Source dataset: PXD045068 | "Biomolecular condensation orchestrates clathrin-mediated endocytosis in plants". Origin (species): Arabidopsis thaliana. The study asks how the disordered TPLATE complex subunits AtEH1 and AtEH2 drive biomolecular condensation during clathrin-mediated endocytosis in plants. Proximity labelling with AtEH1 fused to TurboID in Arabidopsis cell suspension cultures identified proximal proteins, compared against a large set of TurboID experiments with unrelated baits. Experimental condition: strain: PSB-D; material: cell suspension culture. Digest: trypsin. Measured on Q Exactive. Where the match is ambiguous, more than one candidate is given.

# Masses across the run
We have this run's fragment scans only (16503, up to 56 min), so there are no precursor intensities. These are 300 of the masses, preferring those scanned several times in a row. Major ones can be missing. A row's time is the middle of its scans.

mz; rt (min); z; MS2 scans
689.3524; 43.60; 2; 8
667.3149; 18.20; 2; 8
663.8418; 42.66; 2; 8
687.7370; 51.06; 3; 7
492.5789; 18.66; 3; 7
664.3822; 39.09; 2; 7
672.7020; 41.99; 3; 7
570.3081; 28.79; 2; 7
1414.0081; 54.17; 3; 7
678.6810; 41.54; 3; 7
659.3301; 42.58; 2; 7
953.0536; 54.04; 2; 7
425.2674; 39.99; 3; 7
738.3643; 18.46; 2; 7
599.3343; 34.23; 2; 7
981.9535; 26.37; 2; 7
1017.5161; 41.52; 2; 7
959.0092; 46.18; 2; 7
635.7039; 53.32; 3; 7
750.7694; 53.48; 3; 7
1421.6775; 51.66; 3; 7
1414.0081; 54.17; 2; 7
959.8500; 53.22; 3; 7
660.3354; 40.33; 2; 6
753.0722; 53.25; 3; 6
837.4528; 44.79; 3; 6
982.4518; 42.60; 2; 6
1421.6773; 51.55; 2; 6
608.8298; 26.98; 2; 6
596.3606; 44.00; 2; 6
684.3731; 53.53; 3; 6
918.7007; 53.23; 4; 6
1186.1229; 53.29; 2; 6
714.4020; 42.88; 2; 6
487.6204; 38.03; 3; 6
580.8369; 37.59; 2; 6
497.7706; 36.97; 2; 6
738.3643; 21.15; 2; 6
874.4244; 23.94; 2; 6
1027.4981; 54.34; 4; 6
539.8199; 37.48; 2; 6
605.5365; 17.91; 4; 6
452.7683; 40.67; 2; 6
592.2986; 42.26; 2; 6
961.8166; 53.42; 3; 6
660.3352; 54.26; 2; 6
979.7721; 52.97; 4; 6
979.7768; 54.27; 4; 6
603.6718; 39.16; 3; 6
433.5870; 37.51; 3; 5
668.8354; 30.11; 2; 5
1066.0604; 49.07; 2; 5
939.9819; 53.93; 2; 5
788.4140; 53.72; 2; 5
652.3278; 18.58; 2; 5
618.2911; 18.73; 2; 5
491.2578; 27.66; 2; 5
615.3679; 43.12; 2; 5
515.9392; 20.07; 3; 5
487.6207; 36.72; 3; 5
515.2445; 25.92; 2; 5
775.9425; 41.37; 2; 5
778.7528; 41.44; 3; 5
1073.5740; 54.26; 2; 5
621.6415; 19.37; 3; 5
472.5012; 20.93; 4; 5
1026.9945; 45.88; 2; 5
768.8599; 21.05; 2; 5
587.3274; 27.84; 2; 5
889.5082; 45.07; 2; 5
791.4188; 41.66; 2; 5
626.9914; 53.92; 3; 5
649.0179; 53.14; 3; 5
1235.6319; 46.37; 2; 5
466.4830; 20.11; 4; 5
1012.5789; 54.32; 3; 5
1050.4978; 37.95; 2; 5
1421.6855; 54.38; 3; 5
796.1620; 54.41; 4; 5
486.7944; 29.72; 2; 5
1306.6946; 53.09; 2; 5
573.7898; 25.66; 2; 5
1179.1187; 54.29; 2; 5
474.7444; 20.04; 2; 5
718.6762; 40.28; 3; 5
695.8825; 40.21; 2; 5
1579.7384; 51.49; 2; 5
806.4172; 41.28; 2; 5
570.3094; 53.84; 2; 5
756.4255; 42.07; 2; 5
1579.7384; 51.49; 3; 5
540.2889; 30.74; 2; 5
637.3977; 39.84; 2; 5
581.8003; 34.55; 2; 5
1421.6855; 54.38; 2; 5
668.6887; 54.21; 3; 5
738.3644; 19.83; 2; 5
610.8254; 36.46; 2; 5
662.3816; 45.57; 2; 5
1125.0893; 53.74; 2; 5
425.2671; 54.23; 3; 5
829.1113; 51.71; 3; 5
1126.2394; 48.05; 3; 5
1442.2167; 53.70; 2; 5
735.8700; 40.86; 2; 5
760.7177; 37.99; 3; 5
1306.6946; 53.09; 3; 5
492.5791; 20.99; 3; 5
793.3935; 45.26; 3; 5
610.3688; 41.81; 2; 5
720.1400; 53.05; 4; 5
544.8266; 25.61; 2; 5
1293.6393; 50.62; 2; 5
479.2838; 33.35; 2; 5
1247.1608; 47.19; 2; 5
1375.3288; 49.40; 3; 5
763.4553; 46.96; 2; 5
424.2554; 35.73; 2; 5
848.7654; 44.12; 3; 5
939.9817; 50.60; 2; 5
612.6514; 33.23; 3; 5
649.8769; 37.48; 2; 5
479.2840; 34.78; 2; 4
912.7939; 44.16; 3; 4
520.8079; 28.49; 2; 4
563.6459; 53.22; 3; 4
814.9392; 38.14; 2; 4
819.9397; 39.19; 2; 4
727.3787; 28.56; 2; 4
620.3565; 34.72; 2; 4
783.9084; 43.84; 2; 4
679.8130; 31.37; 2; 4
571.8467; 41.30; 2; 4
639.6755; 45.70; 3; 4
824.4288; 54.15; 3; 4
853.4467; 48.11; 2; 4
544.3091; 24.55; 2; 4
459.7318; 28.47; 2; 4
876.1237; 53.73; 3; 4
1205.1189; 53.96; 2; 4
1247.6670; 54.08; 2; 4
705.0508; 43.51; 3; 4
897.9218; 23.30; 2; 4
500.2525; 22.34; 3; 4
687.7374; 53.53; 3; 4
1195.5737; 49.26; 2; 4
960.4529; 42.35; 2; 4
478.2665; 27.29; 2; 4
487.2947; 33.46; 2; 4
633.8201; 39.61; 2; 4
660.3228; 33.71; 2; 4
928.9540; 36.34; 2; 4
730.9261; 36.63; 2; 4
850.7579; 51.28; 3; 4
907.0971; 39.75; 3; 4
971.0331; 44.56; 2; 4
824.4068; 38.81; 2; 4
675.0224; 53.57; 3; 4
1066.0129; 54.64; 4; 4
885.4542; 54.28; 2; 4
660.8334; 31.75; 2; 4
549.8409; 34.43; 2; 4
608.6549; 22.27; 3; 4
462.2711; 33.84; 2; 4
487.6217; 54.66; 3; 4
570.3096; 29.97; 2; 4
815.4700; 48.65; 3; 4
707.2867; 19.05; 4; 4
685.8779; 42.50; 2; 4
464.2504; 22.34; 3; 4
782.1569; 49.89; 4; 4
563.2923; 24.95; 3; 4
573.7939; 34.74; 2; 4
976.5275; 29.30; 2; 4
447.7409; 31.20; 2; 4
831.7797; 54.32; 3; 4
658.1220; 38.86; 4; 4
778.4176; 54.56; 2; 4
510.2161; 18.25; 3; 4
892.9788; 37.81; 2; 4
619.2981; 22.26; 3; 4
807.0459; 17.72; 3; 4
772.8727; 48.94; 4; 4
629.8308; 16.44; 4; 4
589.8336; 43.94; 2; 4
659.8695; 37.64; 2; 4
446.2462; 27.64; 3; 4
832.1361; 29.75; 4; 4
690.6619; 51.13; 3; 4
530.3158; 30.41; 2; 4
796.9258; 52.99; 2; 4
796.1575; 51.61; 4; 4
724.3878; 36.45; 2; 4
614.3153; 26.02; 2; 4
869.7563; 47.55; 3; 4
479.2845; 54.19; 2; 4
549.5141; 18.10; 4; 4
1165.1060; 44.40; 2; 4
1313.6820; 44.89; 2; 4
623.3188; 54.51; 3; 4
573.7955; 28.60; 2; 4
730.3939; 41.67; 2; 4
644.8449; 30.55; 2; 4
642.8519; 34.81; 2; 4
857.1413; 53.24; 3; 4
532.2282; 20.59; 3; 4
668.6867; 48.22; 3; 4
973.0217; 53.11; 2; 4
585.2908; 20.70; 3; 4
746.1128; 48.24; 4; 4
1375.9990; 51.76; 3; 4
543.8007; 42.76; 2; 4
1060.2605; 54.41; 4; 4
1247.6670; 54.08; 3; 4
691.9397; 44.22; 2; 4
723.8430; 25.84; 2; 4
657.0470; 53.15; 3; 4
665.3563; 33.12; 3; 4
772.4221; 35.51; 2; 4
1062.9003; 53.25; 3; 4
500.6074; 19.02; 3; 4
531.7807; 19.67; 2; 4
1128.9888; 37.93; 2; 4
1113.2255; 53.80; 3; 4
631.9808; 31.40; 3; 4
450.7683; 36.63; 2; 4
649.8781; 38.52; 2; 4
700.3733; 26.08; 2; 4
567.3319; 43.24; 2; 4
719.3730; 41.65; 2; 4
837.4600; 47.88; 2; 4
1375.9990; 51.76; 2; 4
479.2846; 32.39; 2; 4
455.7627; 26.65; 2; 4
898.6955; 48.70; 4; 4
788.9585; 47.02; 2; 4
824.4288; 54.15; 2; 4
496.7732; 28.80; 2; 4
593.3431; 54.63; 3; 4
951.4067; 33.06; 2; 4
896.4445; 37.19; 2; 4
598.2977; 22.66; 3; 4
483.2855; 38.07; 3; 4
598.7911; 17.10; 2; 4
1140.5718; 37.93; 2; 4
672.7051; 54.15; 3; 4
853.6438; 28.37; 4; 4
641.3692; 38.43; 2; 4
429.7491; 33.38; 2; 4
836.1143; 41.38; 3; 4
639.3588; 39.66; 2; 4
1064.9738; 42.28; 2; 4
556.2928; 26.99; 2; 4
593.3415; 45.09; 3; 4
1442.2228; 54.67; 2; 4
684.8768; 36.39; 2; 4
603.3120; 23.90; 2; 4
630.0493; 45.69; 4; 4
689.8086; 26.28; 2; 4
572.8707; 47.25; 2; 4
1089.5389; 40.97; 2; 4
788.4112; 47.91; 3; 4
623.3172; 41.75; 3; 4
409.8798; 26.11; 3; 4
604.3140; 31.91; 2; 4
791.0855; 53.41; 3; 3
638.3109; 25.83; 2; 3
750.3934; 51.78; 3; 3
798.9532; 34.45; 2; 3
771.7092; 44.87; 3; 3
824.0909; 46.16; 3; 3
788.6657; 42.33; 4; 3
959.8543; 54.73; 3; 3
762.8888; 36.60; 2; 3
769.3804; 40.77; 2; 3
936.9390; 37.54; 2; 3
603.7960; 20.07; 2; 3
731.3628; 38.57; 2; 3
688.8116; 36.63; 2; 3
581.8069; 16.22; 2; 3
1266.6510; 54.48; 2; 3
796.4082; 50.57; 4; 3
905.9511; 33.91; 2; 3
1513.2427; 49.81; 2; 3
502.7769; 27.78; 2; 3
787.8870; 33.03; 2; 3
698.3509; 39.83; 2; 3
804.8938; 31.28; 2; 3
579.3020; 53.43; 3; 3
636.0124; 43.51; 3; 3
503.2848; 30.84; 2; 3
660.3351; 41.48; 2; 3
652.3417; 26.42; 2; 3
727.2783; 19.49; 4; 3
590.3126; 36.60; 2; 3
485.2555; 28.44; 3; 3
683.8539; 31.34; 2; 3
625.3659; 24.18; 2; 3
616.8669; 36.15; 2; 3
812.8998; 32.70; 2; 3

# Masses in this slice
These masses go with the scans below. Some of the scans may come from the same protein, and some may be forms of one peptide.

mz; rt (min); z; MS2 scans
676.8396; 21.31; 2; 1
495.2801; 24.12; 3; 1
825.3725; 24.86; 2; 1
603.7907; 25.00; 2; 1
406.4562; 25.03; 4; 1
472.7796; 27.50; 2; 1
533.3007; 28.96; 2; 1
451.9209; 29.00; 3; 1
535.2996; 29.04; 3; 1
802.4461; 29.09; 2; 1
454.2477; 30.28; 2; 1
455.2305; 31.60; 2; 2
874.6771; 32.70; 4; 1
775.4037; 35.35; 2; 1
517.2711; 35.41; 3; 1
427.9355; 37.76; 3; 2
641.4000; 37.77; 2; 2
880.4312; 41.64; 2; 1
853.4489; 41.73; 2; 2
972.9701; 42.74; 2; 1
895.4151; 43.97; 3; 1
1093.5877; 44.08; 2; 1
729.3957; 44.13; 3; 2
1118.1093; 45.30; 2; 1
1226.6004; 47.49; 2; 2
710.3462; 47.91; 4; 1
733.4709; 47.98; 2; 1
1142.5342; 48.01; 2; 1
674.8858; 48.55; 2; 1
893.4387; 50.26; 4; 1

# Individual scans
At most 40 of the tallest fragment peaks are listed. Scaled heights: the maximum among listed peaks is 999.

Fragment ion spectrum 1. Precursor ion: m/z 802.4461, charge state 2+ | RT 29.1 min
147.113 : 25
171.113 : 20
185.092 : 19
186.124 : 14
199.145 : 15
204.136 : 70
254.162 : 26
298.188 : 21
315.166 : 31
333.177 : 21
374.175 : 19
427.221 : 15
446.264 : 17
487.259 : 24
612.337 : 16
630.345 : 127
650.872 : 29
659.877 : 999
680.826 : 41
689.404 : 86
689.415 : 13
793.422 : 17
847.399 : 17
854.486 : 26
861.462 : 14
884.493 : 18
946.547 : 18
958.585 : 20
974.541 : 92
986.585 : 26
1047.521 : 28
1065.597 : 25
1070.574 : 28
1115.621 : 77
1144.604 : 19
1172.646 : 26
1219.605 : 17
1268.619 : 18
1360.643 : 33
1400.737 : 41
Best candidate: VADPRPGPAIPSLEGK
Match confidence: 0.99
Other contenders: none
Source protein: AMSH-like ubiquitin thioesterase 3 (AMSH3, Q5PNU3)
Fragment assignments: y1 at 147.113; b2 at 171.113; internal PS at 185.092; y2-18 at 186.124; y2 at 204.136; internal PR at 254.162; y3-18 at 315.166; y3 at 333.177; internal PSLE at 427.221; y4 at 446.264; y6-18 at 612.337; y6 at 630.345; y13-18(2+) at 650.872; y13(2+) at 659.877; b9 at 861.462; a10 at 946.547; b10 at 974.541; y11 at 1065.597; b14 at 1400.737

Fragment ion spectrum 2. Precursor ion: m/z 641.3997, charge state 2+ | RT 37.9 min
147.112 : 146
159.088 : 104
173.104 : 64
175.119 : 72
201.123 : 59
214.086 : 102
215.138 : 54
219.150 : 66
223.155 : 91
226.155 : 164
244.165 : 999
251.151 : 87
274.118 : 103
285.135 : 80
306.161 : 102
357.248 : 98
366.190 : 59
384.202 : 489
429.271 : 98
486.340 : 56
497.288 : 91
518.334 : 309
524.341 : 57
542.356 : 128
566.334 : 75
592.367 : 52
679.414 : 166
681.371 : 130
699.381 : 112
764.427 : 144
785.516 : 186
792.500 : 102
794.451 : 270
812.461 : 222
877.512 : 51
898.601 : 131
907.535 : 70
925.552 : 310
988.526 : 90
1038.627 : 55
Best candidate: VFHITTLIIPK
Match confidence: 0.99
Other contenders: none
Source protein: AMSH-like ubiquitin thioesterase 3 (AMSH3, Q5PNU3)
Fragment assignments: y1 at 147.112; internal IT at 215.138; a2 at 219.150; internal HI-28 at 223.155; y2-18 at 226.155; y2 at 244.165; internal HI at 251.151; internal FH at 285.135; y3 at 357.248; b3-18 at 366.190; b3 at 384.202; internal ITTL at 429.271; b4 at 497.288; y9(2+) at 518.334; b6-18 at 681.371; b6 at 699.381; y7 at 785.516; b7-18 at 794.451; b7 at 812.461; y8 at 898.601; b8-18 at 907.535; b8 at 925.552; b9 at 1038.627

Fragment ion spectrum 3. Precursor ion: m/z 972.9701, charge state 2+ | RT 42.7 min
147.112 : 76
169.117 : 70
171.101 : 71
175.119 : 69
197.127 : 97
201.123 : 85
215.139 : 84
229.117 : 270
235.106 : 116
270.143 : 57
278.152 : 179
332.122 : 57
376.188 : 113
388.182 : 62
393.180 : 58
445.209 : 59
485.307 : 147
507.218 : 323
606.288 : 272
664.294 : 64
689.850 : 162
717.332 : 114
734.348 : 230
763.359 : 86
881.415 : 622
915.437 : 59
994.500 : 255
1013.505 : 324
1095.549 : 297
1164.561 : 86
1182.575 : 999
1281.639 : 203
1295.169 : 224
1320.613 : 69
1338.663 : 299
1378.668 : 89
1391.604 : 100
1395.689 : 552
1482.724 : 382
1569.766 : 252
Best candidate: LDFSSGGVSTIFQVNDMK
Match confidence: 0.99
Other contenders: none
Source protein: Patellin-3 (PATL3, Q56Z59)
Fragment assignments: y1 at 147.112; internal TI-18 at 197.127; a2 at 201.123; internal TI at 215.139; b2 at 229.117; internal FS at 235.106; y2 at 278.152; b3 at 376.188; y3 at 393.180; b4-18 at 445.209; y4 at 507.218; y5 at 606.288; b7 at 664.294; y6 at 734.348; b8 at 763.359; y7 at 881.415; y8 at 994.500; y9 at 1095.549; y10-18 at 1164.561; y10 at 1182.575; y11 at 1281.639; y12 at 1338.663; y13-17 at 1378.668; y13 at 1395.689; y14 at 1482.724; y15 at 1569.766

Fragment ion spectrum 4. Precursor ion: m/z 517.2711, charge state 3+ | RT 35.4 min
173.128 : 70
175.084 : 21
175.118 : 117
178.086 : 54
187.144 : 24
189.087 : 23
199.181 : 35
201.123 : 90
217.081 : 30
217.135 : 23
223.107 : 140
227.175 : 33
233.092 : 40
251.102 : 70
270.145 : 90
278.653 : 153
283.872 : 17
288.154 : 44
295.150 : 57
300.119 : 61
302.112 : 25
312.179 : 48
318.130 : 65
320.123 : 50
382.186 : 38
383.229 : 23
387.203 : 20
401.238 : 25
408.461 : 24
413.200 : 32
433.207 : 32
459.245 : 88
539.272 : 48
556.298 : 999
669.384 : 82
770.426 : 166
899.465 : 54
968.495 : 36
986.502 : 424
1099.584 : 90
Best candidate: YSSLISETIPFHR
Match confidence: 0.99
Other contenders: none
Source protein: AMSH-like ubiquitin thioesterase 3 (AMSH3, Q5PNU3)
Fragment assignments: internal SL-28 at 173.128; y1 at 175.118; internal SE-28 at 189.087; internal LI-28 at 199.181; internal SL at 201.123; internal SE at 217.081; a2 at 223.107; internal LI at 227.175; b2-18 at 233.092; b2 at 251.102; internal SSL-18 at 270.145; y4(2+) at 278.653; internal SSL at 288.154; y2-17 at 295.150; internal SET-18 at 300.119; y2 at 312.179; internal SET at 318.130; b3-18 at 320.123; internal PFH at 382.186; internal SSLI at 401.238; b4-18 at 433.207; y3 at 459.245; y4-17 at 539.272; y4 at 556.298; y5 at 669.384; y6 at 770.426; y7 at 899.465; y8-18 at 968.495; y8 at 986.502; y9 at 1099.584

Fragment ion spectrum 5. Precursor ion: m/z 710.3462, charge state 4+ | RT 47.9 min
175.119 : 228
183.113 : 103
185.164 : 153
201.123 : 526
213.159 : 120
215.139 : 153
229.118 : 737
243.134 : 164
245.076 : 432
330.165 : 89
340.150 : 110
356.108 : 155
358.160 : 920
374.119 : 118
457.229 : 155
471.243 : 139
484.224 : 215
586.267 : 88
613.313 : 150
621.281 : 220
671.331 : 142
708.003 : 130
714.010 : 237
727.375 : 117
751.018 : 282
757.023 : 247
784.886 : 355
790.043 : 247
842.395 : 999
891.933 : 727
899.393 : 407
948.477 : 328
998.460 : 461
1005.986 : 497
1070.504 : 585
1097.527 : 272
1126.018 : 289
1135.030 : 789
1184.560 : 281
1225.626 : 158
Best candidate: IDELVEEDLVDDLDKVVFMHGHDR
Match confidence: 0.99
Other contenders: none
Source protein: Patellin-3 (PATL3, Q56Z59)
Fragment assignments: y1 at 175.119; internal LV-28 at 185.164; a2 at 201.123; internal LV at 213.159; internal EL-28 at 215.139; b2 at 229.118; internal EL at 243.134; internal DE at 245.076; a3 at 330.165; b3-18 at 340.150; internal EED-18 at 356.108; b3 at 358.160; internal EED at 374.119; internal DELV at 457.229; b4 at 471.243; y4 at 484.224; y10(2+) at 613.313; y5 at 621.281; y18(3+) at 714.010; y12(2+) at 727.375; y19(3+) at 757.023; y13(2+) at 784.886; y20(3+) at 790.043; y14(2+) at 842.395; y15(2+) at 891.933; y7 at 899.393; y16(2+) at 948.477; y8 at 998.460; y17(2+) at 1005.986; y18(2+) at 1070.504; y9 at 1097.527; y19-18(2+) at 1126.018; y19(2+) at 1135.030; y20(2+) at 1184.560; y10 at 1225.626

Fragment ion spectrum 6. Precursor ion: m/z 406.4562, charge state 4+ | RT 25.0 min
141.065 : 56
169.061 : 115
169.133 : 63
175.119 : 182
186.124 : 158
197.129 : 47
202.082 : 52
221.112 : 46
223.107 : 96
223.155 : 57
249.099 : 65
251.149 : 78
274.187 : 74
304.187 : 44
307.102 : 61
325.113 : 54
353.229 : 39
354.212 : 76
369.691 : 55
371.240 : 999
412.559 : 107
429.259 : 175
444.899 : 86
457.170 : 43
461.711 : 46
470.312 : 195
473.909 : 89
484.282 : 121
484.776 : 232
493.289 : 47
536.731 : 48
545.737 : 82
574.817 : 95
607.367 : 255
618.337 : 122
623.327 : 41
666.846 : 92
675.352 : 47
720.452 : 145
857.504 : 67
Best candidate: EGSNSYQHLHVPVR
Match confidence: 0.99
Other contenders: none
Source protein: AMSH-like ubiquitin thioesterase 3 (AMSH3, Q5PNU3)
Fragment assignments: b2-18 at 169.061; internal VP-28 at 169.133; y1 at 175.119; y3(2+) at 186.124; internal VP at 197.129; internal SN at 202.082; internal HL-28 at 223.155; internal HL at 251.149; y2 at 274.187; y5(2+) at 304.187; y3-18 at 353.229; y3-17 at 354.212; y3 at 371.240; y10(3+) at 412.559; y7(2+) at 429.259; b5-18 at 457.170; y4 at 470.312; y8-17(2+) at 484.776; y8(2+) at 493.289; y9(2+) at 574.817; y5 at 607.367; y10(2+) at 618.337; y11-17(2+) at 666.846; y11(2+) at 675.352; y6 at 720.452; y7 at 857.504

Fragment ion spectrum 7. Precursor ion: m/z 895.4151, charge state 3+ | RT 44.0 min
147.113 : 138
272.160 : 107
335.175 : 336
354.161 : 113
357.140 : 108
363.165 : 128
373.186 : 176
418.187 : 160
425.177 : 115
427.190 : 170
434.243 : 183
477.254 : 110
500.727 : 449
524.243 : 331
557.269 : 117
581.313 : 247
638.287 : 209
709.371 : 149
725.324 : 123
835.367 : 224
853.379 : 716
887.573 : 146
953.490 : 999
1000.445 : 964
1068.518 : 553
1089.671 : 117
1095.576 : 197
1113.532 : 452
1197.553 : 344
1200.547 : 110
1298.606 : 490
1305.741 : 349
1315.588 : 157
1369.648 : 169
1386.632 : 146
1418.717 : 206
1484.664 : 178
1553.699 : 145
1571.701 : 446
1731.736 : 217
Best candidate: HSEAVNSQFISDATEDPFQFVGMK
Match confidence: 0.99
Other contenders: none
Source protein: AMSH-like ubiquitin thioesterase 3 (AMSH3, Q5PNU3)
Fragment assignments: y1 at 147.113; y3 at 335.175; b7-18(2+) at 354.161; b7(2+) at 363.165; internal PFQ at 373.186; b8-18(2+) at 418.187; b4 at 425.177; b8(2+) at 427.190; y4 at 434.243; y8(2+) at 477.254; b9(2+) at 500.727; b5 at 524.243; b10(2+) at 557.269; y5 at 581.313; b6 at 638.287; y6 at 709.371; b7 at 725.324; b8-18 at 835.367; b8 at 853.379; y8 at 953.490; b9 at 1000.445; y9 at 1068.518; b10 at 1113.532; y10 at 1197.553; b11 at 1200.547; y11 at 1298.606; b12 at 1315.588; y12 at 1369.648; b13 at 1386.632; y13 at 1484.664; y14-18 at 1553.699; y14 at 1571.701; b16 at 1731.736

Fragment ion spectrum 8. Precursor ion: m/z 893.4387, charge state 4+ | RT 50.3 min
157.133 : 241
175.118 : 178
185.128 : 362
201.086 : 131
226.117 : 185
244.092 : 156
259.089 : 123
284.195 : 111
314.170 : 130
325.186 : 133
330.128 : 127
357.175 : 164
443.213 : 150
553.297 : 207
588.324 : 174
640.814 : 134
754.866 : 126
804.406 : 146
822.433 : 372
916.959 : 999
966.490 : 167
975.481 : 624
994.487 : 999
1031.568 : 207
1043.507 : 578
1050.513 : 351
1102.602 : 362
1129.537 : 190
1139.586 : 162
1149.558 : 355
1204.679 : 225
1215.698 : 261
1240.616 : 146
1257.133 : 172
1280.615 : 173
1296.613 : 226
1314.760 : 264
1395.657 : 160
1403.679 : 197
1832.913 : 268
Best candidate: LAEEFGPEWAMQHLVPQVLDMVNNPHYLHR
Match confidence: 0.99
Other contenders: none
Source protein: Serine/threonine-protein phosphatase 2A 65 kDa regulatory subunit A alpha isoform (PP2AA1, Q38845)
Fragment assignments: a2 at 157.133; y1 at 175.118; b2 at 185.128; internal AE at 201.086; internal PQ at 226.117; internal EE at 259.089; b3 at 314.170; internal VPQ at 325.186; internal AEE at 330.128; b4 at 443.213; internal PQVLD at 553.297; y4 at 588.324; y10(2+) at 640.814; y12(2+) at 754.866; y13(2+) at 804.406; y6 at 822.433; y15(2+) at 916.959; y16(2+) at 966.490; y24(3+) at 975.481; y25(3+) at 994.487; y26(3+) at 1043.507; y8 at 1050.513; y28(3+) at 1129.537; y10 at 1280.615; y11 at 1395.657; y15 at 1832.913

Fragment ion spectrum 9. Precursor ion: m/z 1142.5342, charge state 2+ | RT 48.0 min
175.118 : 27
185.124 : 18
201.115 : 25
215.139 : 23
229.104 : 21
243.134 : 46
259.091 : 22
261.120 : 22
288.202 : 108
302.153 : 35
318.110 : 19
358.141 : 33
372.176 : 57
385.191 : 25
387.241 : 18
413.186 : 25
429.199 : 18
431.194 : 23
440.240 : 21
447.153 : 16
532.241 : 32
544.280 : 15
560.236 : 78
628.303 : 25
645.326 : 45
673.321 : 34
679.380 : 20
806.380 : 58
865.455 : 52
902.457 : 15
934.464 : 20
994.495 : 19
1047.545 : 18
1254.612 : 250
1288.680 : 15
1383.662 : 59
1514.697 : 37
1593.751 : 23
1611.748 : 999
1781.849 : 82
Best candidate: IEEMGLPMEPYEWYLDLR
Match confidence: 0.99
Other contenders: none
Source protein: Asparagine--tRNA ligase, cytoplasmic 3 (SYNC3, Q9SSK1)
Fragment assignments: y1 at 175.118; a2 at 215.139; b2 at 243.134; internal EE at 259.091; y2 at 288.202; internal MGL at 302.153; internal EMG at 318.110; internal PME at 358.141; b3 at 372.176; internal EMGL at 431.194; internal EEMG at 447.153; a5 at 532.241; b5 at 560.236; a6 at 645.326; b6 at 673.321; y5 at 679.380; y12(2+) at 806.380; y6 at 865.455; y7 at 994.495; y9 at 1254.612; y10 at 1383.662; y11 at 1514.697; y12-18 at 1593.751; y12 at 1611.748; y14 at 1781.849

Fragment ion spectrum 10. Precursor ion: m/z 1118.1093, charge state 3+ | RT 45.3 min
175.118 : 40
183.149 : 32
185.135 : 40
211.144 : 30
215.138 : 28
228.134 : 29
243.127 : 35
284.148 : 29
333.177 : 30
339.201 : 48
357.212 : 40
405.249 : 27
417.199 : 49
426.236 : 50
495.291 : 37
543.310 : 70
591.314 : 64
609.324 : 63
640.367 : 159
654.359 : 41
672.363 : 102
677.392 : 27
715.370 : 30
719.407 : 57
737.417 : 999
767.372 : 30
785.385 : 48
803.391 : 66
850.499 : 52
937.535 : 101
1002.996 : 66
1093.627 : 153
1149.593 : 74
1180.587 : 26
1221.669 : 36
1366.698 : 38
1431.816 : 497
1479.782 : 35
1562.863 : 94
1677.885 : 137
Best candidate: no reliable match

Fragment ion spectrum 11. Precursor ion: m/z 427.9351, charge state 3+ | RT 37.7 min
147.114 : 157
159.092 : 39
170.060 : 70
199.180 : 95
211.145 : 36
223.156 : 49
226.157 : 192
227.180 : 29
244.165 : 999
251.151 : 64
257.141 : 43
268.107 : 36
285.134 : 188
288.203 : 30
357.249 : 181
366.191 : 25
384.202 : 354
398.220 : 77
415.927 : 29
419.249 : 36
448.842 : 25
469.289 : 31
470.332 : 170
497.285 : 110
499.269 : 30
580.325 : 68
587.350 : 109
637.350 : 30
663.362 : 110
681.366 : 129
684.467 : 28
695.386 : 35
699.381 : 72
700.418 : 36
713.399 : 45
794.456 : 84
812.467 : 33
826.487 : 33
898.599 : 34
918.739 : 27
The same neutral mass as scan 2, at another charge and at about the same time. The peaks in common include that scan's b3, b4, b6, b7, y1, y2, y3 and y8.
Best candidate: VFHITTLIIPK
Match confidence: 0.99
Other contenders: none
Source protein: AMSH-like ubiquitin thioesterase 3 (AMSH3, Q5PNU3)
Fragment assignments: y1 at 147.114; internal IP at 211.145; internal HI-28 at 223.156; y2-18 at 226.157; y2 at 244.165; internal HI at 251.151; internal FH-28 at 257.141; internal FH at 285.134; y3 at 357.249; b3-18 at 366.191; b3 at 384.202; internal FHI at 398.220; a4 at 469.289; y4 at 470.332; b4 at 497.285; internal FHIT at 499.269; b5-18 at 580.325; b6-18 at 681.366; y6 at 684.467; b6 at 699.381; b7-18 at 794.456; b7 at 812.467; y8 at 898.599

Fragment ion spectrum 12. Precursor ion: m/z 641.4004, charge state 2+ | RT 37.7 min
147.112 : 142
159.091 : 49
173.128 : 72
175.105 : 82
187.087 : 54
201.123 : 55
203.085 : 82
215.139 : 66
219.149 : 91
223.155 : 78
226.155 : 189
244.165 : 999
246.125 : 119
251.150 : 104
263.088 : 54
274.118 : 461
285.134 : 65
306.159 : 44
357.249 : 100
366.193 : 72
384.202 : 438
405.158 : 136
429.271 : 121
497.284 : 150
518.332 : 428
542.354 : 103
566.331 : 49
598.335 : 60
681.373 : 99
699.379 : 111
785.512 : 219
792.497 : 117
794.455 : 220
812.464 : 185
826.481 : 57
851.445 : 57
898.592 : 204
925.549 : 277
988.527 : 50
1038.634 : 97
The same precursor as scan 2 and at about the same time. The peaks in common include that scan's b8, b9, y1, y2, y3, y7, y8 and y9(2+).
Best candidate: VFHITTLIIPK
Match confidence: 0.99
Other contenders: none
Source protein: AMSH-like ubiquitin thioesterase 3 (AMSH3, Q5PNU3)
Fragment assignments: y1 at 147.112; internal IT at 215.139; a2 at 219.149; internal HI-28 at 223.155; y2-18 at 226.155; y2 at 244.165; internal HI at 251.150; internal FH at 285.134; y3 at 357.249; b3-18 at 366.193; b3 at 384.202; internal ITTL at 429.271; b4 at 497.284; y9(2+) at 518.332; b5 at 598.335; b6-18 at 681.373; b6 at 699.379; y7 at 785.512; b7-18 at 794.455; b7 at 812.464; y8 at 898.592; b8 at 925.549; b9 at 1038.634

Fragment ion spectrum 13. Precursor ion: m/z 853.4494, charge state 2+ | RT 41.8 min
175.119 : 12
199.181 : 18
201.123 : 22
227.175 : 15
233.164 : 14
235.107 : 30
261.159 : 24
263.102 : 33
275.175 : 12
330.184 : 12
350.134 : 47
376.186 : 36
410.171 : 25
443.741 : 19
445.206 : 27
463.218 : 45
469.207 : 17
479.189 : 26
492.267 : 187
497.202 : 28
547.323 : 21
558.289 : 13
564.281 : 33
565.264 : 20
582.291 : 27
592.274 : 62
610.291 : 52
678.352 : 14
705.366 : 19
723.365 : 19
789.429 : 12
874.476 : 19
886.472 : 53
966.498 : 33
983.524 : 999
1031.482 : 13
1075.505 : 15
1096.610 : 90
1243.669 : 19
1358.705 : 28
Best candidate: LSFDFLPPNQATLSR
Match confidence: 0.99
Other contenders: none
Source protein: AMSH-like ubiquitin thioesterase 3 (AMSH3, Q5PNU3)
Fragment assignments: y1 at 175.119; b2 at 201.123; internal FL-28 at 233.164; internal SF at 235.107; internal FL at 261.159; internal FD at 263.102; b3-18 at 330.184; internal SFD at 350.134; internal DFL at 376.186; internal FDF at 410.171; y8(2+) at 443.741; b4-18 at 445.206; b4 at 463.218; y9(2+) at 492.267; internal SFDF at 497.202; y5 at 547.323; a5 at 582.291; b5-18 at 592.274; b5 at 610.291; b6-18 at 705.366; b6 at 723.365; y7 at 789.429; y8 at 886.472; y9-17 at 966.498; y9 at 983.524; y10 at 1096.610; y11 at 1243.669; y12 at 1358.705

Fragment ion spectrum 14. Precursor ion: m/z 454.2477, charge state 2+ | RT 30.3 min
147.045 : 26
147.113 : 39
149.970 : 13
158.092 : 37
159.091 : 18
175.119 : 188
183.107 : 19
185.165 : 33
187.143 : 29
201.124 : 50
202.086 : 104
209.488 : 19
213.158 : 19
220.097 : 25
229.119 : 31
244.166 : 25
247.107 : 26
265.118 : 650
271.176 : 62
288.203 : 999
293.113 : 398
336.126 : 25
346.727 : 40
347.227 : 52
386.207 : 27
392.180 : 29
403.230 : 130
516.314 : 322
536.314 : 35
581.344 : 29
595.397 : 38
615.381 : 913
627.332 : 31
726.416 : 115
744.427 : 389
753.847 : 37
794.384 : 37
Best candidate: YEVLDLR
Match confidence: 0.99
Other contenders: none
Source protein: AMSH-like ubiquitin thioesterase 3 (AMSH3, Q5PNU3)
Fragment assignments: y1-17 at 158.092; y1 at 175.119; internal VL-28 at 185.165; internal EV-28 at 201.124; internal VL at 213.158; internal EV at 229.119; a2 at 265.118; y2-17 at 271.176; y2 at 288.203; b2 at 293.113; y3-17 at 386.207; b3 at 392.180; y3 at 403.230; y4 at 516.314; y5 at 615.381; y6-18 at 726.416; y6 at 744.427

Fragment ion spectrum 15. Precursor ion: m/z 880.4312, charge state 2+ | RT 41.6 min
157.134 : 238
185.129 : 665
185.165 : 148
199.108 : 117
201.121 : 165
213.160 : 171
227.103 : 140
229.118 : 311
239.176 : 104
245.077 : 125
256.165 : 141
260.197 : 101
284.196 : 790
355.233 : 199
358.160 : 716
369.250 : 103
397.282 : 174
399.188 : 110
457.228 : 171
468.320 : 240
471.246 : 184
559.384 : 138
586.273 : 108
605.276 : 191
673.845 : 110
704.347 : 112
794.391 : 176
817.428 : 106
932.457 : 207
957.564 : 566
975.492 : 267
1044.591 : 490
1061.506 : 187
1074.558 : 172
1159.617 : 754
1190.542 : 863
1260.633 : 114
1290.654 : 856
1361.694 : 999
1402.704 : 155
Relative to scan 5, the neutral mass is about 1078.51 Da lighter. Shared peaks include that scan's b2, b3 and b4.
Best candidate: IDELVEEDLVDDLDK
Match confidence: 0.99
Other contenders: none
Source protein: Patellin-3 (PATL3, Q56Z59)
Fragment assignments: a2 at 201.121; b2 at 229.118; b3 at 358.160; internal DELV at 457.228; b4 at 471.246; y5 at 605.276; y6 at 704.347; y7 at 817.428; y8 at 932.457; y9 at 1061.506; y10 at 1190.542; y12 at 1402.704

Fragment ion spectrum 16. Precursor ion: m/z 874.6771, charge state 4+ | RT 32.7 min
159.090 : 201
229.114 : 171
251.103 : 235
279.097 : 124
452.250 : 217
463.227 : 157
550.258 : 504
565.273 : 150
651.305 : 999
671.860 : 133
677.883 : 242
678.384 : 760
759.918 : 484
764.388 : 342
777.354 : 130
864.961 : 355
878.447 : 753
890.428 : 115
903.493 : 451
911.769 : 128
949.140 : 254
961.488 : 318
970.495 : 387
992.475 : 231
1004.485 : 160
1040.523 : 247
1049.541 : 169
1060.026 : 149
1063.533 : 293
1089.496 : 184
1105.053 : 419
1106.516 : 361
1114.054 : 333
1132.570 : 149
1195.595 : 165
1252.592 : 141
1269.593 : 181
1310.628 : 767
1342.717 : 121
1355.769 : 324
Best candidate: ASYSRPDINKPLPTSQPSWTYNNNLTSSSNR
Match confidence: 0.99
Other contenders: none
Source protein: AMSH-like ubiquitin thioesterase 3 (AMSH3, Q5PNU3)
Fragment assignments: imm(W) at 159.090; internal SY at 251.103; y4 at 463.227; y5 at 550.258; b5 at 565.273; y6 at 651.305; b12(2+) at 671.860; y7 at 764.388; b7 at 777.354; b8 at 890.428; b25(3+) at 949.140; b18-18(2+) at 961.488; b18(2+) at 970.495; y9 at 992.475; b9 at 1004.485; b19(2+) at 1063.533; y10-17 at 1089.496; b20-18(2+) at 1105.053; y10 at 1106.516; b20(2+) at 1114.054; b10 at 1132.570; b21(2+) at 1195.595; y11 at 1269.593; b12 at 1342.717

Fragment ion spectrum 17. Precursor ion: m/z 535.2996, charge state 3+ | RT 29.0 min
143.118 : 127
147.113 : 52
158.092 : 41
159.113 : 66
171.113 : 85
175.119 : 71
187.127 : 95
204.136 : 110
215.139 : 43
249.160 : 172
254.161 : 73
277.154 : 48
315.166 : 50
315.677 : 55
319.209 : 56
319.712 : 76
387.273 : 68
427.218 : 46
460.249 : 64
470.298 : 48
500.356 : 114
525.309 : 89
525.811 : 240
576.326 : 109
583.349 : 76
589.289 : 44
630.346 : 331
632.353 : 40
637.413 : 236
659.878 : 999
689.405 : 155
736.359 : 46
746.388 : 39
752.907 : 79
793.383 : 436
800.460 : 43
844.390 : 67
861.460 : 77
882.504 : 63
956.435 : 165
Same neutral mass as scan 1, at another charge and at about the same time. The peaks in common include scan 1's b2, b9, y1, y2, y6 and y13(2+).
Best candidate: VADPRPGPAIPSLEGK
Match confidence: 0.90
Other contenders: none
Source protein: AMSH-like ubiquitin thioesterase 3 (AMSH3, Q5PNU3)
Fragment assignments: a2 at 143.118; y1 at 147.113; b2 at 171.113; y2 at 204.136; internal PR at 254.161; y3-18 at 315.166; y6(2+) at 315.677; internal PSLE at 427.218; internal PRPGPA at 576.326; y6 at 630.346; y13(2+) at 659.878; y15(2+) at 752.907; b9 at 861.460

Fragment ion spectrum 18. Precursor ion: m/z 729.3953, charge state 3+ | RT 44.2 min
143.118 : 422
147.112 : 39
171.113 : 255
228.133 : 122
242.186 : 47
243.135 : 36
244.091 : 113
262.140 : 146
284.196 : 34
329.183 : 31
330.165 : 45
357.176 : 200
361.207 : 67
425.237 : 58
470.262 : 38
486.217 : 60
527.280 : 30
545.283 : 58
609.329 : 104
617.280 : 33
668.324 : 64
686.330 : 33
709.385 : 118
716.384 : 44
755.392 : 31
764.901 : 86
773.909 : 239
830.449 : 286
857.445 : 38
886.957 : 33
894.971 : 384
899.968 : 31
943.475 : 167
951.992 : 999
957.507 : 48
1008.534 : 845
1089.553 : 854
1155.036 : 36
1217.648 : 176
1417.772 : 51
Best candidate: AVINELESLKPEFNQLVDK
Match confidence: 0.99
Other contenders: none
Source protein: AMSH-like ubiquitin thioesterase 3 (AMSH3, Q5PNU3)
Fragment assignments: a2 at 143.118; y1 at 147.112; b2 at 171.113; internal IN at 228.133; internal LK at 242.186; internal EL at 243.135; internal NE at 244.091; y2 at 262.140; b3 at 284.196; internal LES at 330.165; internal INE at 357.176; y3 at 361.207; internal INEL at 470.262; internal NELE at 486.217; b5 at 527.280; y9(2+) at 545.283; y10(2+) at 609.329; y12(2+) at 709.385; y13-18(2+) at 764.901; y13(2+) at 773.909; y14(2+) at 830.449; y15(2+) at 894.971; y16-17(2+) at 943.475; y16(2+) at 951.992; y17(2+) at 1008.534; y9 at 1089.553; y10 at 1217.648; y12 at 1417.772

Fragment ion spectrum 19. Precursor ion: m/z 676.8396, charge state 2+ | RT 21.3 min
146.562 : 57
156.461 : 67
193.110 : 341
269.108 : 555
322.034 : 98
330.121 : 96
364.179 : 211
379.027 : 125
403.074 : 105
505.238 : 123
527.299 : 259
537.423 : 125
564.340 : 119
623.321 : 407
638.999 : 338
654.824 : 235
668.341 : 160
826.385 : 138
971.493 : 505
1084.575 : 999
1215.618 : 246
Best candidate: HMLSQQTPGTPR
Match confidence: 0.90
Other contenders: none
Source protein: UDP-galactose transporter 1 (UDP-GALT1, Q9C521)
Fragment assignments: b2 at 269.108; b3-18 at 364.179; y5 at 527.299; b7 at 826.385; y9 at 971.493; y10 at 1084.575; y11 at 1215.618

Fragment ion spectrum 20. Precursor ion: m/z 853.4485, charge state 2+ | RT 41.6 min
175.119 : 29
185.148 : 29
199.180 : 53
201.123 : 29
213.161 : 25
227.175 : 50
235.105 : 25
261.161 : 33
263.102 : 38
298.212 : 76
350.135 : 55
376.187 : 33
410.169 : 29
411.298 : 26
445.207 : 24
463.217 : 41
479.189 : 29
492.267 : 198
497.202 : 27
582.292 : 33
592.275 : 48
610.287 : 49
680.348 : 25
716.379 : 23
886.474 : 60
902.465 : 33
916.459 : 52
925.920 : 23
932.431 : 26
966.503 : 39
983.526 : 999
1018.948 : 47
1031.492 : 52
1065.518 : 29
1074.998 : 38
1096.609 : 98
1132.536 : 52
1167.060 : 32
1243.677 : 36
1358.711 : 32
Same precursor as scan 13 and at about the same time. Recurring here: that scan's b5, y1, y8, y9, y9(2+), y10, y11 and y12.
Best candidate: LSFDFLPPNQATLSR
Match confidence: 0.99
Other contenders: none
Source protein: AMSH-like ubiquitin thioesterase 3 (AMSH3, Q5PNU3)
Fragment assignments: y1 at 175.119; b2 at 201.123; internal FL at 261.161; internal FD at 263.102; internal SFD at 350.135; internal DFL at 376.187; internal FDF at 410.169; b4-18 at 445.207; b4 at 463.217; y9(2+) at 492.267; internal SFDF at 497.202; a5 at 582.292; b5-18 at 592.275; b5 at 610.287; y8 at 886.474; y9-17 at 966.503; y9 at 983.526; y10 at 1096.609; y11 at 1243.677; y12 at 1358.711

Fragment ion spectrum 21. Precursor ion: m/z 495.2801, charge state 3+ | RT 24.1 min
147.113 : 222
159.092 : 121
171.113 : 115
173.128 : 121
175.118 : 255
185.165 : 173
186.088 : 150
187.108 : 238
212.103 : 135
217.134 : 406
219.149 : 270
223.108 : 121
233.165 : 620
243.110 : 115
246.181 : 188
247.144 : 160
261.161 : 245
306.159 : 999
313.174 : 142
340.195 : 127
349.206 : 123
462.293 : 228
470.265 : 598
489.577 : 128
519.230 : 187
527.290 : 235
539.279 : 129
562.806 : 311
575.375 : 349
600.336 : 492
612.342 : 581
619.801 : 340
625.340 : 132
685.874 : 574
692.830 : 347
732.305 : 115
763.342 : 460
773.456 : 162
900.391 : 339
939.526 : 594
Best candidate: IFVANPNKPQEVK
Match confidence: 0.99
Other contenders: none
Source protein: hypothetical protein (At5g18940, A0A178UE06)
Fragment assignments: y1 at 147.113; internal VA at 171.113; internal AN at 186.088; internal NP at 212.103; internal FV-28 at 219.149; a2 at 233.165; y2 at 246.181; internal FV at 247.144; b2 at 261.161; internal PNK at 340.195; y8(2+) at 470.265; y9(2+) at 527.290; y10(2+) at 562.806; y5 at 600.336; y11(2+) at 612.342; b6-17 at 625.340; y12(2+) at 685.874; y8 at 939.526

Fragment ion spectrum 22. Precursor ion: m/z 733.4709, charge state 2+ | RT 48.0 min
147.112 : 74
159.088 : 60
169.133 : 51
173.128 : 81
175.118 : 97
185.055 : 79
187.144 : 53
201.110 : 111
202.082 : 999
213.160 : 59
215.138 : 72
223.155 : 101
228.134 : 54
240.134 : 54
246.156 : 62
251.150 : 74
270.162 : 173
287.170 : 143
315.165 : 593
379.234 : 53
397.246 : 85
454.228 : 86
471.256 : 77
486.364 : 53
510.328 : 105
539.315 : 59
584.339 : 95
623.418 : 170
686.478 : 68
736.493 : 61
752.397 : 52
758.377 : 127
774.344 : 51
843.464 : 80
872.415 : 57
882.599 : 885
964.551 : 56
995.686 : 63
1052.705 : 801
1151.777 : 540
Best candidate: SNIVGLPVSLLLLK
Match confidence: 0.99
Other contenders: none
Source protein: Bifunctional protein FolD 2 (FOLD2, Q9LHH7)
Fragment assignments: y1 at 147.112; b2-17 at 185.055; b2 at 202.082; internal IV at 213.160; internal NI at 228.134; a3 at 287.170; b3 at 315.165; internal LPVS at 397.246; b5-17 at 454.228; b5 at 471.256; y4 at 486.364; internal PVSLL at 510.328; b6 at 584.339; y6 at 686.478; y8 at 882.599; y9 at 995.686; y10 at 1052.705; y11 at 1151.777

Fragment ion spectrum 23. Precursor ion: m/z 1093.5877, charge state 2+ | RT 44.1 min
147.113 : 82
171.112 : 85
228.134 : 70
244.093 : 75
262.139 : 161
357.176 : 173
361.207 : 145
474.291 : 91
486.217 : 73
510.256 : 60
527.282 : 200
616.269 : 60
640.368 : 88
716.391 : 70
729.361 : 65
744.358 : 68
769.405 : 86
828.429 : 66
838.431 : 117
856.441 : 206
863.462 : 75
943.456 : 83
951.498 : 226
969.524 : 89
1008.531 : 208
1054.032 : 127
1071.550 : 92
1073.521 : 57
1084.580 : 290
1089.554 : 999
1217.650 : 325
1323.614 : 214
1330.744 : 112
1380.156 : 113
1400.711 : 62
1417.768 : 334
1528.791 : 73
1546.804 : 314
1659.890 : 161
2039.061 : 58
The same neutral mass as scan 18, at another charge and at about the same time. The peaks in common include that scan's b5, y1, y2, y3, y9, y10, y12 and y17(2+).
Best candidate: AVINELESLKPEFNQLVDK
Match confidence: 0.99
Other contenders: none
Source protein: AMSH-like ubiquitin thioesterase 3 (AMSH3, Q5PNU3)
Fragment assignments: y1 at 147.113; b2 at 171.112; internal IN at 228.134; internal NE at 244.093; y2 at 262.139; internal INE at 357.176; y3 at 361.207; y4 at 474.291; internal NELE at 486.217; b5-17 at 510.256; b5 at 527.282; internal PEFNQ at 616.269; b6 at 640.368; y6 at 716.391; b7 at 769.405; b8-18 at 838.431; b8 at 856.441; y7 at 863.462; b9 at 969.524; y17(2+) at 1008.531; y9-18 at 1071.550; precursor-18(2+) at 1084.580; y9 at 1089.554; y10 at 1217.650; y11 at 1330.744; y12 at 1417.768; y13-18 at 1528.791; y13 at 1546.804; y14 at 1659.890

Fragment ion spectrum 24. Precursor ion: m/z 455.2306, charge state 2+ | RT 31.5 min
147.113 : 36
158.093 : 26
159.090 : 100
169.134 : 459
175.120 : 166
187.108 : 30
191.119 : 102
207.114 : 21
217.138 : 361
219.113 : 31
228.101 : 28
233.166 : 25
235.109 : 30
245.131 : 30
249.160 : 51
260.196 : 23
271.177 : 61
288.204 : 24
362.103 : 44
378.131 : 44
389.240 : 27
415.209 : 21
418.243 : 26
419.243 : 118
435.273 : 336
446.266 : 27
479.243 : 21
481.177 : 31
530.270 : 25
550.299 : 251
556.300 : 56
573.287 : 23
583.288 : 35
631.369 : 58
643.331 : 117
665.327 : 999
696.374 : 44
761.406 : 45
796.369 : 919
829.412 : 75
Best candidate: IMDDFLR
Match confidence: 0.90
Other contenders: none
Source protein: AMSH-like ubiquitin thioesterase 3 (AMSH3, Q5PNU3)
Fragment assignments: y1-17 at 158.093; y1 at 175.120; a2 at 217.138; b2 at 245.131; y2-17 at 271.177; y2 at 288.204; internal MDD at 362.103; internal DDF at 378.131; y3-17 at 418.243; y3 at 435.273; y4 at 550.299; y5 at 665.327; y6 at 796.369

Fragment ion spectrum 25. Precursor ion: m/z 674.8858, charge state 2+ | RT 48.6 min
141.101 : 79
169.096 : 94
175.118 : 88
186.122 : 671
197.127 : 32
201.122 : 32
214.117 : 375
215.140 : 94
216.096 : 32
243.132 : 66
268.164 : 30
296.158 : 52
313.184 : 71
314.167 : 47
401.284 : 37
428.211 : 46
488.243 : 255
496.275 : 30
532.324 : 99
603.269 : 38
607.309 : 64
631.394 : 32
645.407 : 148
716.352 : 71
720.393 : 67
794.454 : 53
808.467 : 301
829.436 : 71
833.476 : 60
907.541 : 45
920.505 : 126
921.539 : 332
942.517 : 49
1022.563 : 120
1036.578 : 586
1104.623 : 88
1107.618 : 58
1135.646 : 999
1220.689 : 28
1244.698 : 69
Best candidate: NVVDLYIMLLR
Match confidence: 0.99
Other contenders: none
Source protein: AMSH-like ubiquitin thioesterase 3 (AMSH3, Q5PNU3)
Fragment assignments: y1 at 175.118; a2 at 186.122; b2 at 214.117; b3-17 at 296.158; b3 at 313.184; internal VVD at 314.167; y3 at 401.284; b4 at 428.211; y4 at 532.324; y5 at 645.407; y6 at 808.467; y8 at 1036.578; y9 at 1135.646

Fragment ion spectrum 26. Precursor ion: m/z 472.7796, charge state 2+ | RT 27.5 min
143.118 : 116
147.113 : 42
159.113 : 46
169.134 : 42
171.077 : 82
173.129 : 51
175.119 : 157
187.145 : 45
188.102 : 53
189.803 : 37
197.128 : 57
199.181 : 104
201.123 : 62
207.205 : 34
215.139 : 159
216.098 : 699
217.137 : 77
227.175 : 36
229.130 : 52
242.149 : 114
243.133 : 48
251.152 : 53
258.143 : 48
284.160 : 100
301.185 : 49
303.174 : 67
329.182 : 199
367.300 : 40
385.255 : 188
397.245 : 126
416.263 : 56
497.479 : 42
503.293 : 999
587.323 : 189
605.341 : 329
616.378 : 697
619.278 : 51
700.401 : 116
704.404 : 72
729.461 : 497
Best candidate: TNLISAVAR
Match confidence: 0.99
Other contenders: none
Source protein: Asparagine--tRNA ligase, cytoplasmic 3 (SYNC3, Q9SSK1)
Fragment assignments: internal IS-28 at 173.129; y1 at 175.119; a2 at 188.102; internal LI-28 at 199.181; internal IS at 201.123; b2 at 216.098; internal LI at 227.175; y2-17 at 229.130; internal AVA at 242.149; internal SAV at 258.143; a3 at 301.185; b3 at 329.182; y4 at 416.263; y5 at 503.293; y6 at 616.378; y7 at 729.461

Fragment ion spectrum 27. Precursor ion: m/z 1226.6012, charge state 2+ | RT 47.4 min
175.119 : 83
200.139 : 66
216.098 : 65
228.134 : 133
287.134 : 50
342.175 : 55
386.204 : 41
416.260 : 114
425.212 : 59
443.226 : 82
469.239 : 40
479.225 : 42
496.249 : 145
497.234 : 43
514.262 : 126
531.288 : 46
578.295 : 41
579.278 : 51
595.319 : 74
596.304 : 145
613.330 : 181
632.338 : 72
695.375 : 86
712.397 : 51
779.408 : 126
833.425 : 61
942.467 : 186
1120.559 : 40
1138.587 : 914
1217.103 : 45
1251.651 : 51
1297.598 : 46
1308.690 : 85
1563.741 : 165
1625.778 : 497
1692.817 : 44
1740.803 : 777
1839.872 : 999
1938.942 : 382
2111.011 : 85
Best candidate: unassigned

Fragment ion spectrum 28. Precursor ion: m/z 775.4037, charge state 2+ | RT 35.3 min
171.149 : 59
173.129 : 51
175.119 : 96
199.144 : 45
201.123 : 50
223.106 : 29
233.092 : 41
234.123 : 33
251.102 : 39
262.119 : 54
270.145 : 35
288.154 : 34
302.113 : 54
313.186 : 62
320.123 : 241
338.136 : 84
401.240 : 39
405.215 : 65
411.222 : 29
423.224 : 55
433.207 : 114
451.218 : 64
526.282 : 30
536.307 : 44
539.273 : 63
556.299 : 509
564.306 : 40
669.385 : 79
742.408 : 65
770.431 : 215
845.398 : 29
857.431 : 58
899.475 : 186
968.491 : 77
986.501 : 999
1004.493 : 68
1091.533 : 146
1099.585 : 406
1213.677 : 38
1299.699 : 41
Same neutral mass as scan 4, in a different charge state and at about the same time. The peaks in common include scan 4's b2, y1, y4, y5, y6, y7, y8 and y9.
Best candidate: YSSLISETIPFHR
Match confidence: 0.99
Other contenders: none
Source protein: AMSH-like ubiquitin thioesterase 3 (AMSH3, Q5PNU3)
Fragment assignments: internal SL-28 at 173.129; y1 at 175.119; internal SL at 201.123; a2 at 223.106; b2-18 at 233.092; b2 at 251.102; internal SSL-18 at 270.145; internal SSL at 288.154; b3-18 at 320.123; b3 at 338.136; internal SSLI at 401.240; a4 at 423.224; b4-18 at 433.207; b4 at 451.218; a5 at 536.307; y4-17 at 539.273; y4 at 556.299; b5 at 564.306; y5 at 669.385; y6 at 770.431; y7 at 899.475; y8-18 at 968.491; y8 at 986.501; y9 at 1099.585; y11 at 1299.699
Probable second peptide in the scan: VVNFSFDGQPAELK, charge 2, m/z 775.90; its peaks: b2 at 199.144; b3 at 313.186; y7 at 742.408; y8 at 857.431; y10 at 1091.533

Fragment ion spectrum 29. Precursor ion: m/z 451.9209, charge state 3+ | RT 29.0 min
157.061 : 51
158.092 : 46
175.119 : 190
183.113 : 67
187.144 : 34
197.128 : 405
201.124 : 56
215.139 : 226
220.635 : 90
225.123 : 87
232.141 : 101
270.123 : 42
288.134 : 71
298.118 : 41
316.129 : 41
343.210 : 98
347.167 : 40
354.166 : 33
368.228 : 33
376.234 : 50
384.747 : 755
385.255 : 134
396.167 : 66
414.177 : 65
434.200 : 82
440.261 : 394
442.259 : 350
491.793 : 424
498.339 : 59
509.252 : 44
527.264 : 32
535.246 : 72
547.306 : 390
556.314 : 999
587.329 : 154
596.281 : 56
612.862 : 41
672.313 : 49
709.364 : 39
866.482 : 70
Best candidate: EIEVDNRIPLR
Match confidence: 0.99
Other contenders: none
Source protein: AMSH-like ubiquitin thioesterase 3 (AMSH3, Q5PNU3)
Fragment assignments: y1-17 at 158.092; y1 at 175.119; a2 at 215.139; b2-18 at 225.123; b3-18 at 354.166; y3-17 at 368.228; y6-17(2+) at 376.234; y6(2+) at 384.747; y3 at 385.255; y7(2+) at 442.259; y8(2+) at 491.793; y4 at 498.339; y9-18(2+) at 547.306; y9(2+) at 556.314; y10(2+) at 612.862; y7-17 at 866.482
Probable second peptide in the scan: EFHIYMTSDGR, charge 3, m/z 452.54; its peaks: y2 at 232.141; y3 at 347.167; b3 at 414.177; y4 at 434.200; b4 at 527.264; y5 at 535.246

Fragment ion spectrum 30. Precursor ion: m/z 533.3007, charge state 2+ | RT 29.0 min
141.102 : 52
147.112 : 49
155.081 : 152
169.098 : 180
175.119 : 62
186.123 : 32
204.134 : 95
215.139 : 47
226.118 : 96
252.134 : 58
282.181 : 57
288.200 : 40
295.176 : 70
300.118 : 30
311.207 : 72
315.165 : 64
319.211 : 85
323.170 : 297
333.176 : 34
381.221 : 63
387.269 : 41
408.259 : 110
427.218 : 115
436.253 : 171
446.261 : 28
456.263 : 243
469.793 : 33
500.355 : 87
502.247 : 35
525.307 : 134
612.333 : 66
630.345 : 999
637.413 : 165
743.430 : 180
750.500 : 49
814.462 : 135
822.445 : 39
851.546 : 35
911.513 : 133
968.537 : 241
Relative to scan 17, the neutral mass is about 538.29 Da lighter. The peaks in common include scan 17's y1, y2 and y6. Shifted by that mass: that scan's b9 to 323.170 (b4 here).
Best candidate: PGPAIPSLEGK
Match confidence: 0.99
Other contenders: none
Source protein: AMSH-like ubiquitin thioesterase 3 (AMSH3, Q5PNU3)
Fragment assignments: internal PA-28 at 141.102; y1 at 147.112; b2 at 155.081; internal PA at 169.098; y2-18 at 186.123; y2 at 204.134; internal GPA at 226.118; b3 at 252.134; internal PAI at 282.181; a4 at 295.176; y3-18 at 315.165; b4 at 323.170; y3 at 333.176; a5 at 408.259; internal PSLE at 427.218; b5 at 436.253; y4 at 446.261; y9(2+) at 456.263; y6-18 at 612.333; y6 at 630.345; y7 at 743.430; y8 at 814.462; y9 at 911.513; y10 at 968.537

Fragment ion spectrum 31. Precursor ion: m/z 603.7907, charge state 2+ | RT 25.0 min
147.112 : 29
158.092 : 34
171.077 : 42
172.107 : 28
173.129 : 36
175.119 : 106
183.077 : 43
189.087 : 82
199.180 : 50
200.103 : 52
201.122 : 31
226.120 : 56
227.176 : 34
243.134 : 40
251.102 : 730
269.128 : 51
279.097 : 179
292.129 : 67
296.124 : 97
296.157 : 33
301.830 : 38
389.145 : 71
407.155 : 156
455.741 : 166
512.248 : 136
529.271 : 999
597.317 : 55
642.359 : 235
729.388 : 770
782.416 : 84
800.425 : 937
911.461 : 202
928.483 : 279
Best candidate: DYQASLPQER
Match confidence: 0.99
Other contenders: none
Source protein: AMSH-like ubiquitin thioesterase 3 (AMSH3, Q5PNU3)
Fragment assignments: y1-17 at 158.092; internal QA-28 at 172.107; internal SL-28 at 173.129; y1 at 175.119; internal QA at 200.103; internal SL at 201.122; internal PQ at 226.120; a2 at 251.102; b2 at 279.097; internal YQ at 292.129; b3-18 at 389.145; b3 at 407.155; y8-18(2+) at 455.741; y4-17 at 512.248; y4 at 529.271; y5 at 642.359; y6 at 729.388; y7-18 at 782.416; y7 at 800.425; y8-17 at 911.461; y8 at 928.483

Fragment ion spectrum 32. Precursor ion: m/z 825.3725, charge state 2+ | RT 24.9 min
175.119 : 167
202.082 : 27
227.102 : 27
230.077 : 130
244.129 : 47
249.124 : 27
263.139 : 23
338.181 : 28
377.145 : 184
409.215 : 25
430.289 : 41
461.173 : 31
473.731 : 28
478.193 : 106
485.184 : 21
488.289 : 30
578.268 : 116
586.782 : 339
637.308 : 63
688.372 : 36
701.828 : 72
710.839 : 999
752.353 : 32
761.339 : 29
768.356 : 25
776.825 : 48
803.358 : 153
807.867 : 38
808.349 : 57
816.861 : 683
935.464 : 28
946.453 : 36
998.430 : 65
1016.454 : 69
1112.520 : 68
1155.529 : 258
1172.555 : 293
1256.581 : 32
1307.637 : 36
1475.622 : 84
Best candidate: NDFTPEEEEEVRR
Match confidence: 0.99
Other contenders: none
Source protein: SKP1-like protein 1A (SKP1A, Q39255) (or a close relative)
Fragment assignments: y1 at 175.119; a2 at 202.082; internal PE at 227.102; b2 at 230.077; internal FT at 249.124; b3 at 377.145; y6(2+) at 409.215; y3 at 430.289; y7(2+) at 473.731; b4 at 478.193; y9-17(2+) at 578.268; y9(2+) at 586.782; y10(2+) at 637.308; y5 at 688.372; y11-18(2+) at 701.828; y11(2+) at 710.839; y12(2+) at 768.356; precursor-17(2+) at 816.861; y7 at 946.453; y9-17 at 1155.529; y9 at 1172.555; y10-17 at 1256.581; b12 at 1475.622

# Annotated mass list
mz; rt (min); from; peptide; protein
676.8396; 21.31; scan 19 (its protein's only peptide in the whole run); HMLSQQTPGTPR; UDP-GALT1 (rests on one peptide)
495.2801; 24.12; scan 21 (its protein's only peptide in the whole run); IFVANPNKPQEVK; hypothetical protein (A0A178UE06) (rests on one peptide)
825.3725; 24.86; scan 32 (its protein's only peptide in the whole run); NDFTPEEEEEVRR; SKP1A (or a close relative) (rests on one peptide)
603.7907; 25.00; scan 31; DYQASLPQER; AMSH3
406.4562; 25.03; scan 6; EGSNSYQHLHVPVR; AMSH3
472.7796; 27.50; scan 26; TNLISAVAR; SYNC3
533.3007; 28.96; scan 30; PGPAIPSLEGK; AMSH3
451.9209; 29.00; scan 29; EIEVDNRIPLR; AMSH3
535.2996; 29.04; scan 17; VADPRPGPAIPSLEGK; AMSH3
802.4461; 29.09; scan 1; VADPRPGPAIPSLEGK; AMSH3
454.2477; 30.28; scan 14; YEVLDLR; AMSH3
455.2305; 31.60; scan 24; IMDDFLR; AMSH3
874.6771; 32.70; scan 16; ASYSRPDINKPLPTSQPSWTYNNNLTSSSNR; AMSH3
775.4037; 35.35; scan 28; YSSLISETIPFHR; AMSH3
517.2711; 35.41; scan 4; YSSLISETIPFHR; AMSH3
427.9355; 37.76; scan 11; VFHITTLIIPK; AMSH3
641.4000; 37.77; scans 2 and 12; VFHITTLIIPK; AMSH3
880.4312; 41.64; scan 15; IDELVEEDLVDDLDK; PATL3
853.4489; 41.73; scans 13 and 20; LSFDFLPPNQATLSR; AMSH3
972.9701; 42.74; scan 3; LDFSSGGVSTIFQVNDMK; PATL3
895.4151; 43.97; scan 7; HSEAVNSQFISDATEDPFQFVGMK; AMSH3
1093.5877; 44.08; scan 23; AVINELESLKPEFNQLVDK; AMSH3
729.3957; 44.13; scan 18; AVINELESLKPEFNQLVDK; AMSH3
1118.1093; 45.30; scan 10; unassigned; -
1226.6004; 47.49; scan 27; unassigned; -
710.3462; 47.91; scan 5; IDELVEEDLVDDLDKVVFMHGHDR; PATL3
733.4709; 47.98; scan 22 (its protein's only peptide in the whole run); SNIVGLPVSLLLLK; FOLD2 (rests on one peptide)
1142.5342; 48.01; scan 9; IEEMGLPMEPYEWYLDLR; SYNC3
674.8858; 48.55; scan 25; NVVDLYIMLLR; AMSH3
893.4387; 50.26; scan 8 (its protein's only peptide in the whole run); LAEEFGPEWAMQHLVPQVLDMVNNPHYLHR; PP2AA1 (rests on one peptide)

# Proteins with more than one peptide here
- Scans 1, 2, 4, 6, 7, 11, 12, 13, 14, 16, 17, 18, 20, 23, 24, 25, 28, 29, 30 and 31: 14 peptides of AMSH-like ubiquitin thioesterase 3 (AMSH3, Q5PNU3). These scans cover residues 11-21, 42-75, 84-102, 135-165, 175-189, 263-286, 309-345, 369-379 and 501-507 of its 507 residues.
- Scans 3, 5 and 15: 3 peptides of Patellin-3 (PATL3, Q56Z59). These scans cover residues 197-220 and 267-284 of its 490 residues.
- Scans 9 and 26: 2 peptides of Asparagine--tRNA ligase, cytoplasmic 3 (SYNC3, Q9SSK1). These scans cover residues 161-169 and 512-529 of its 571 residues.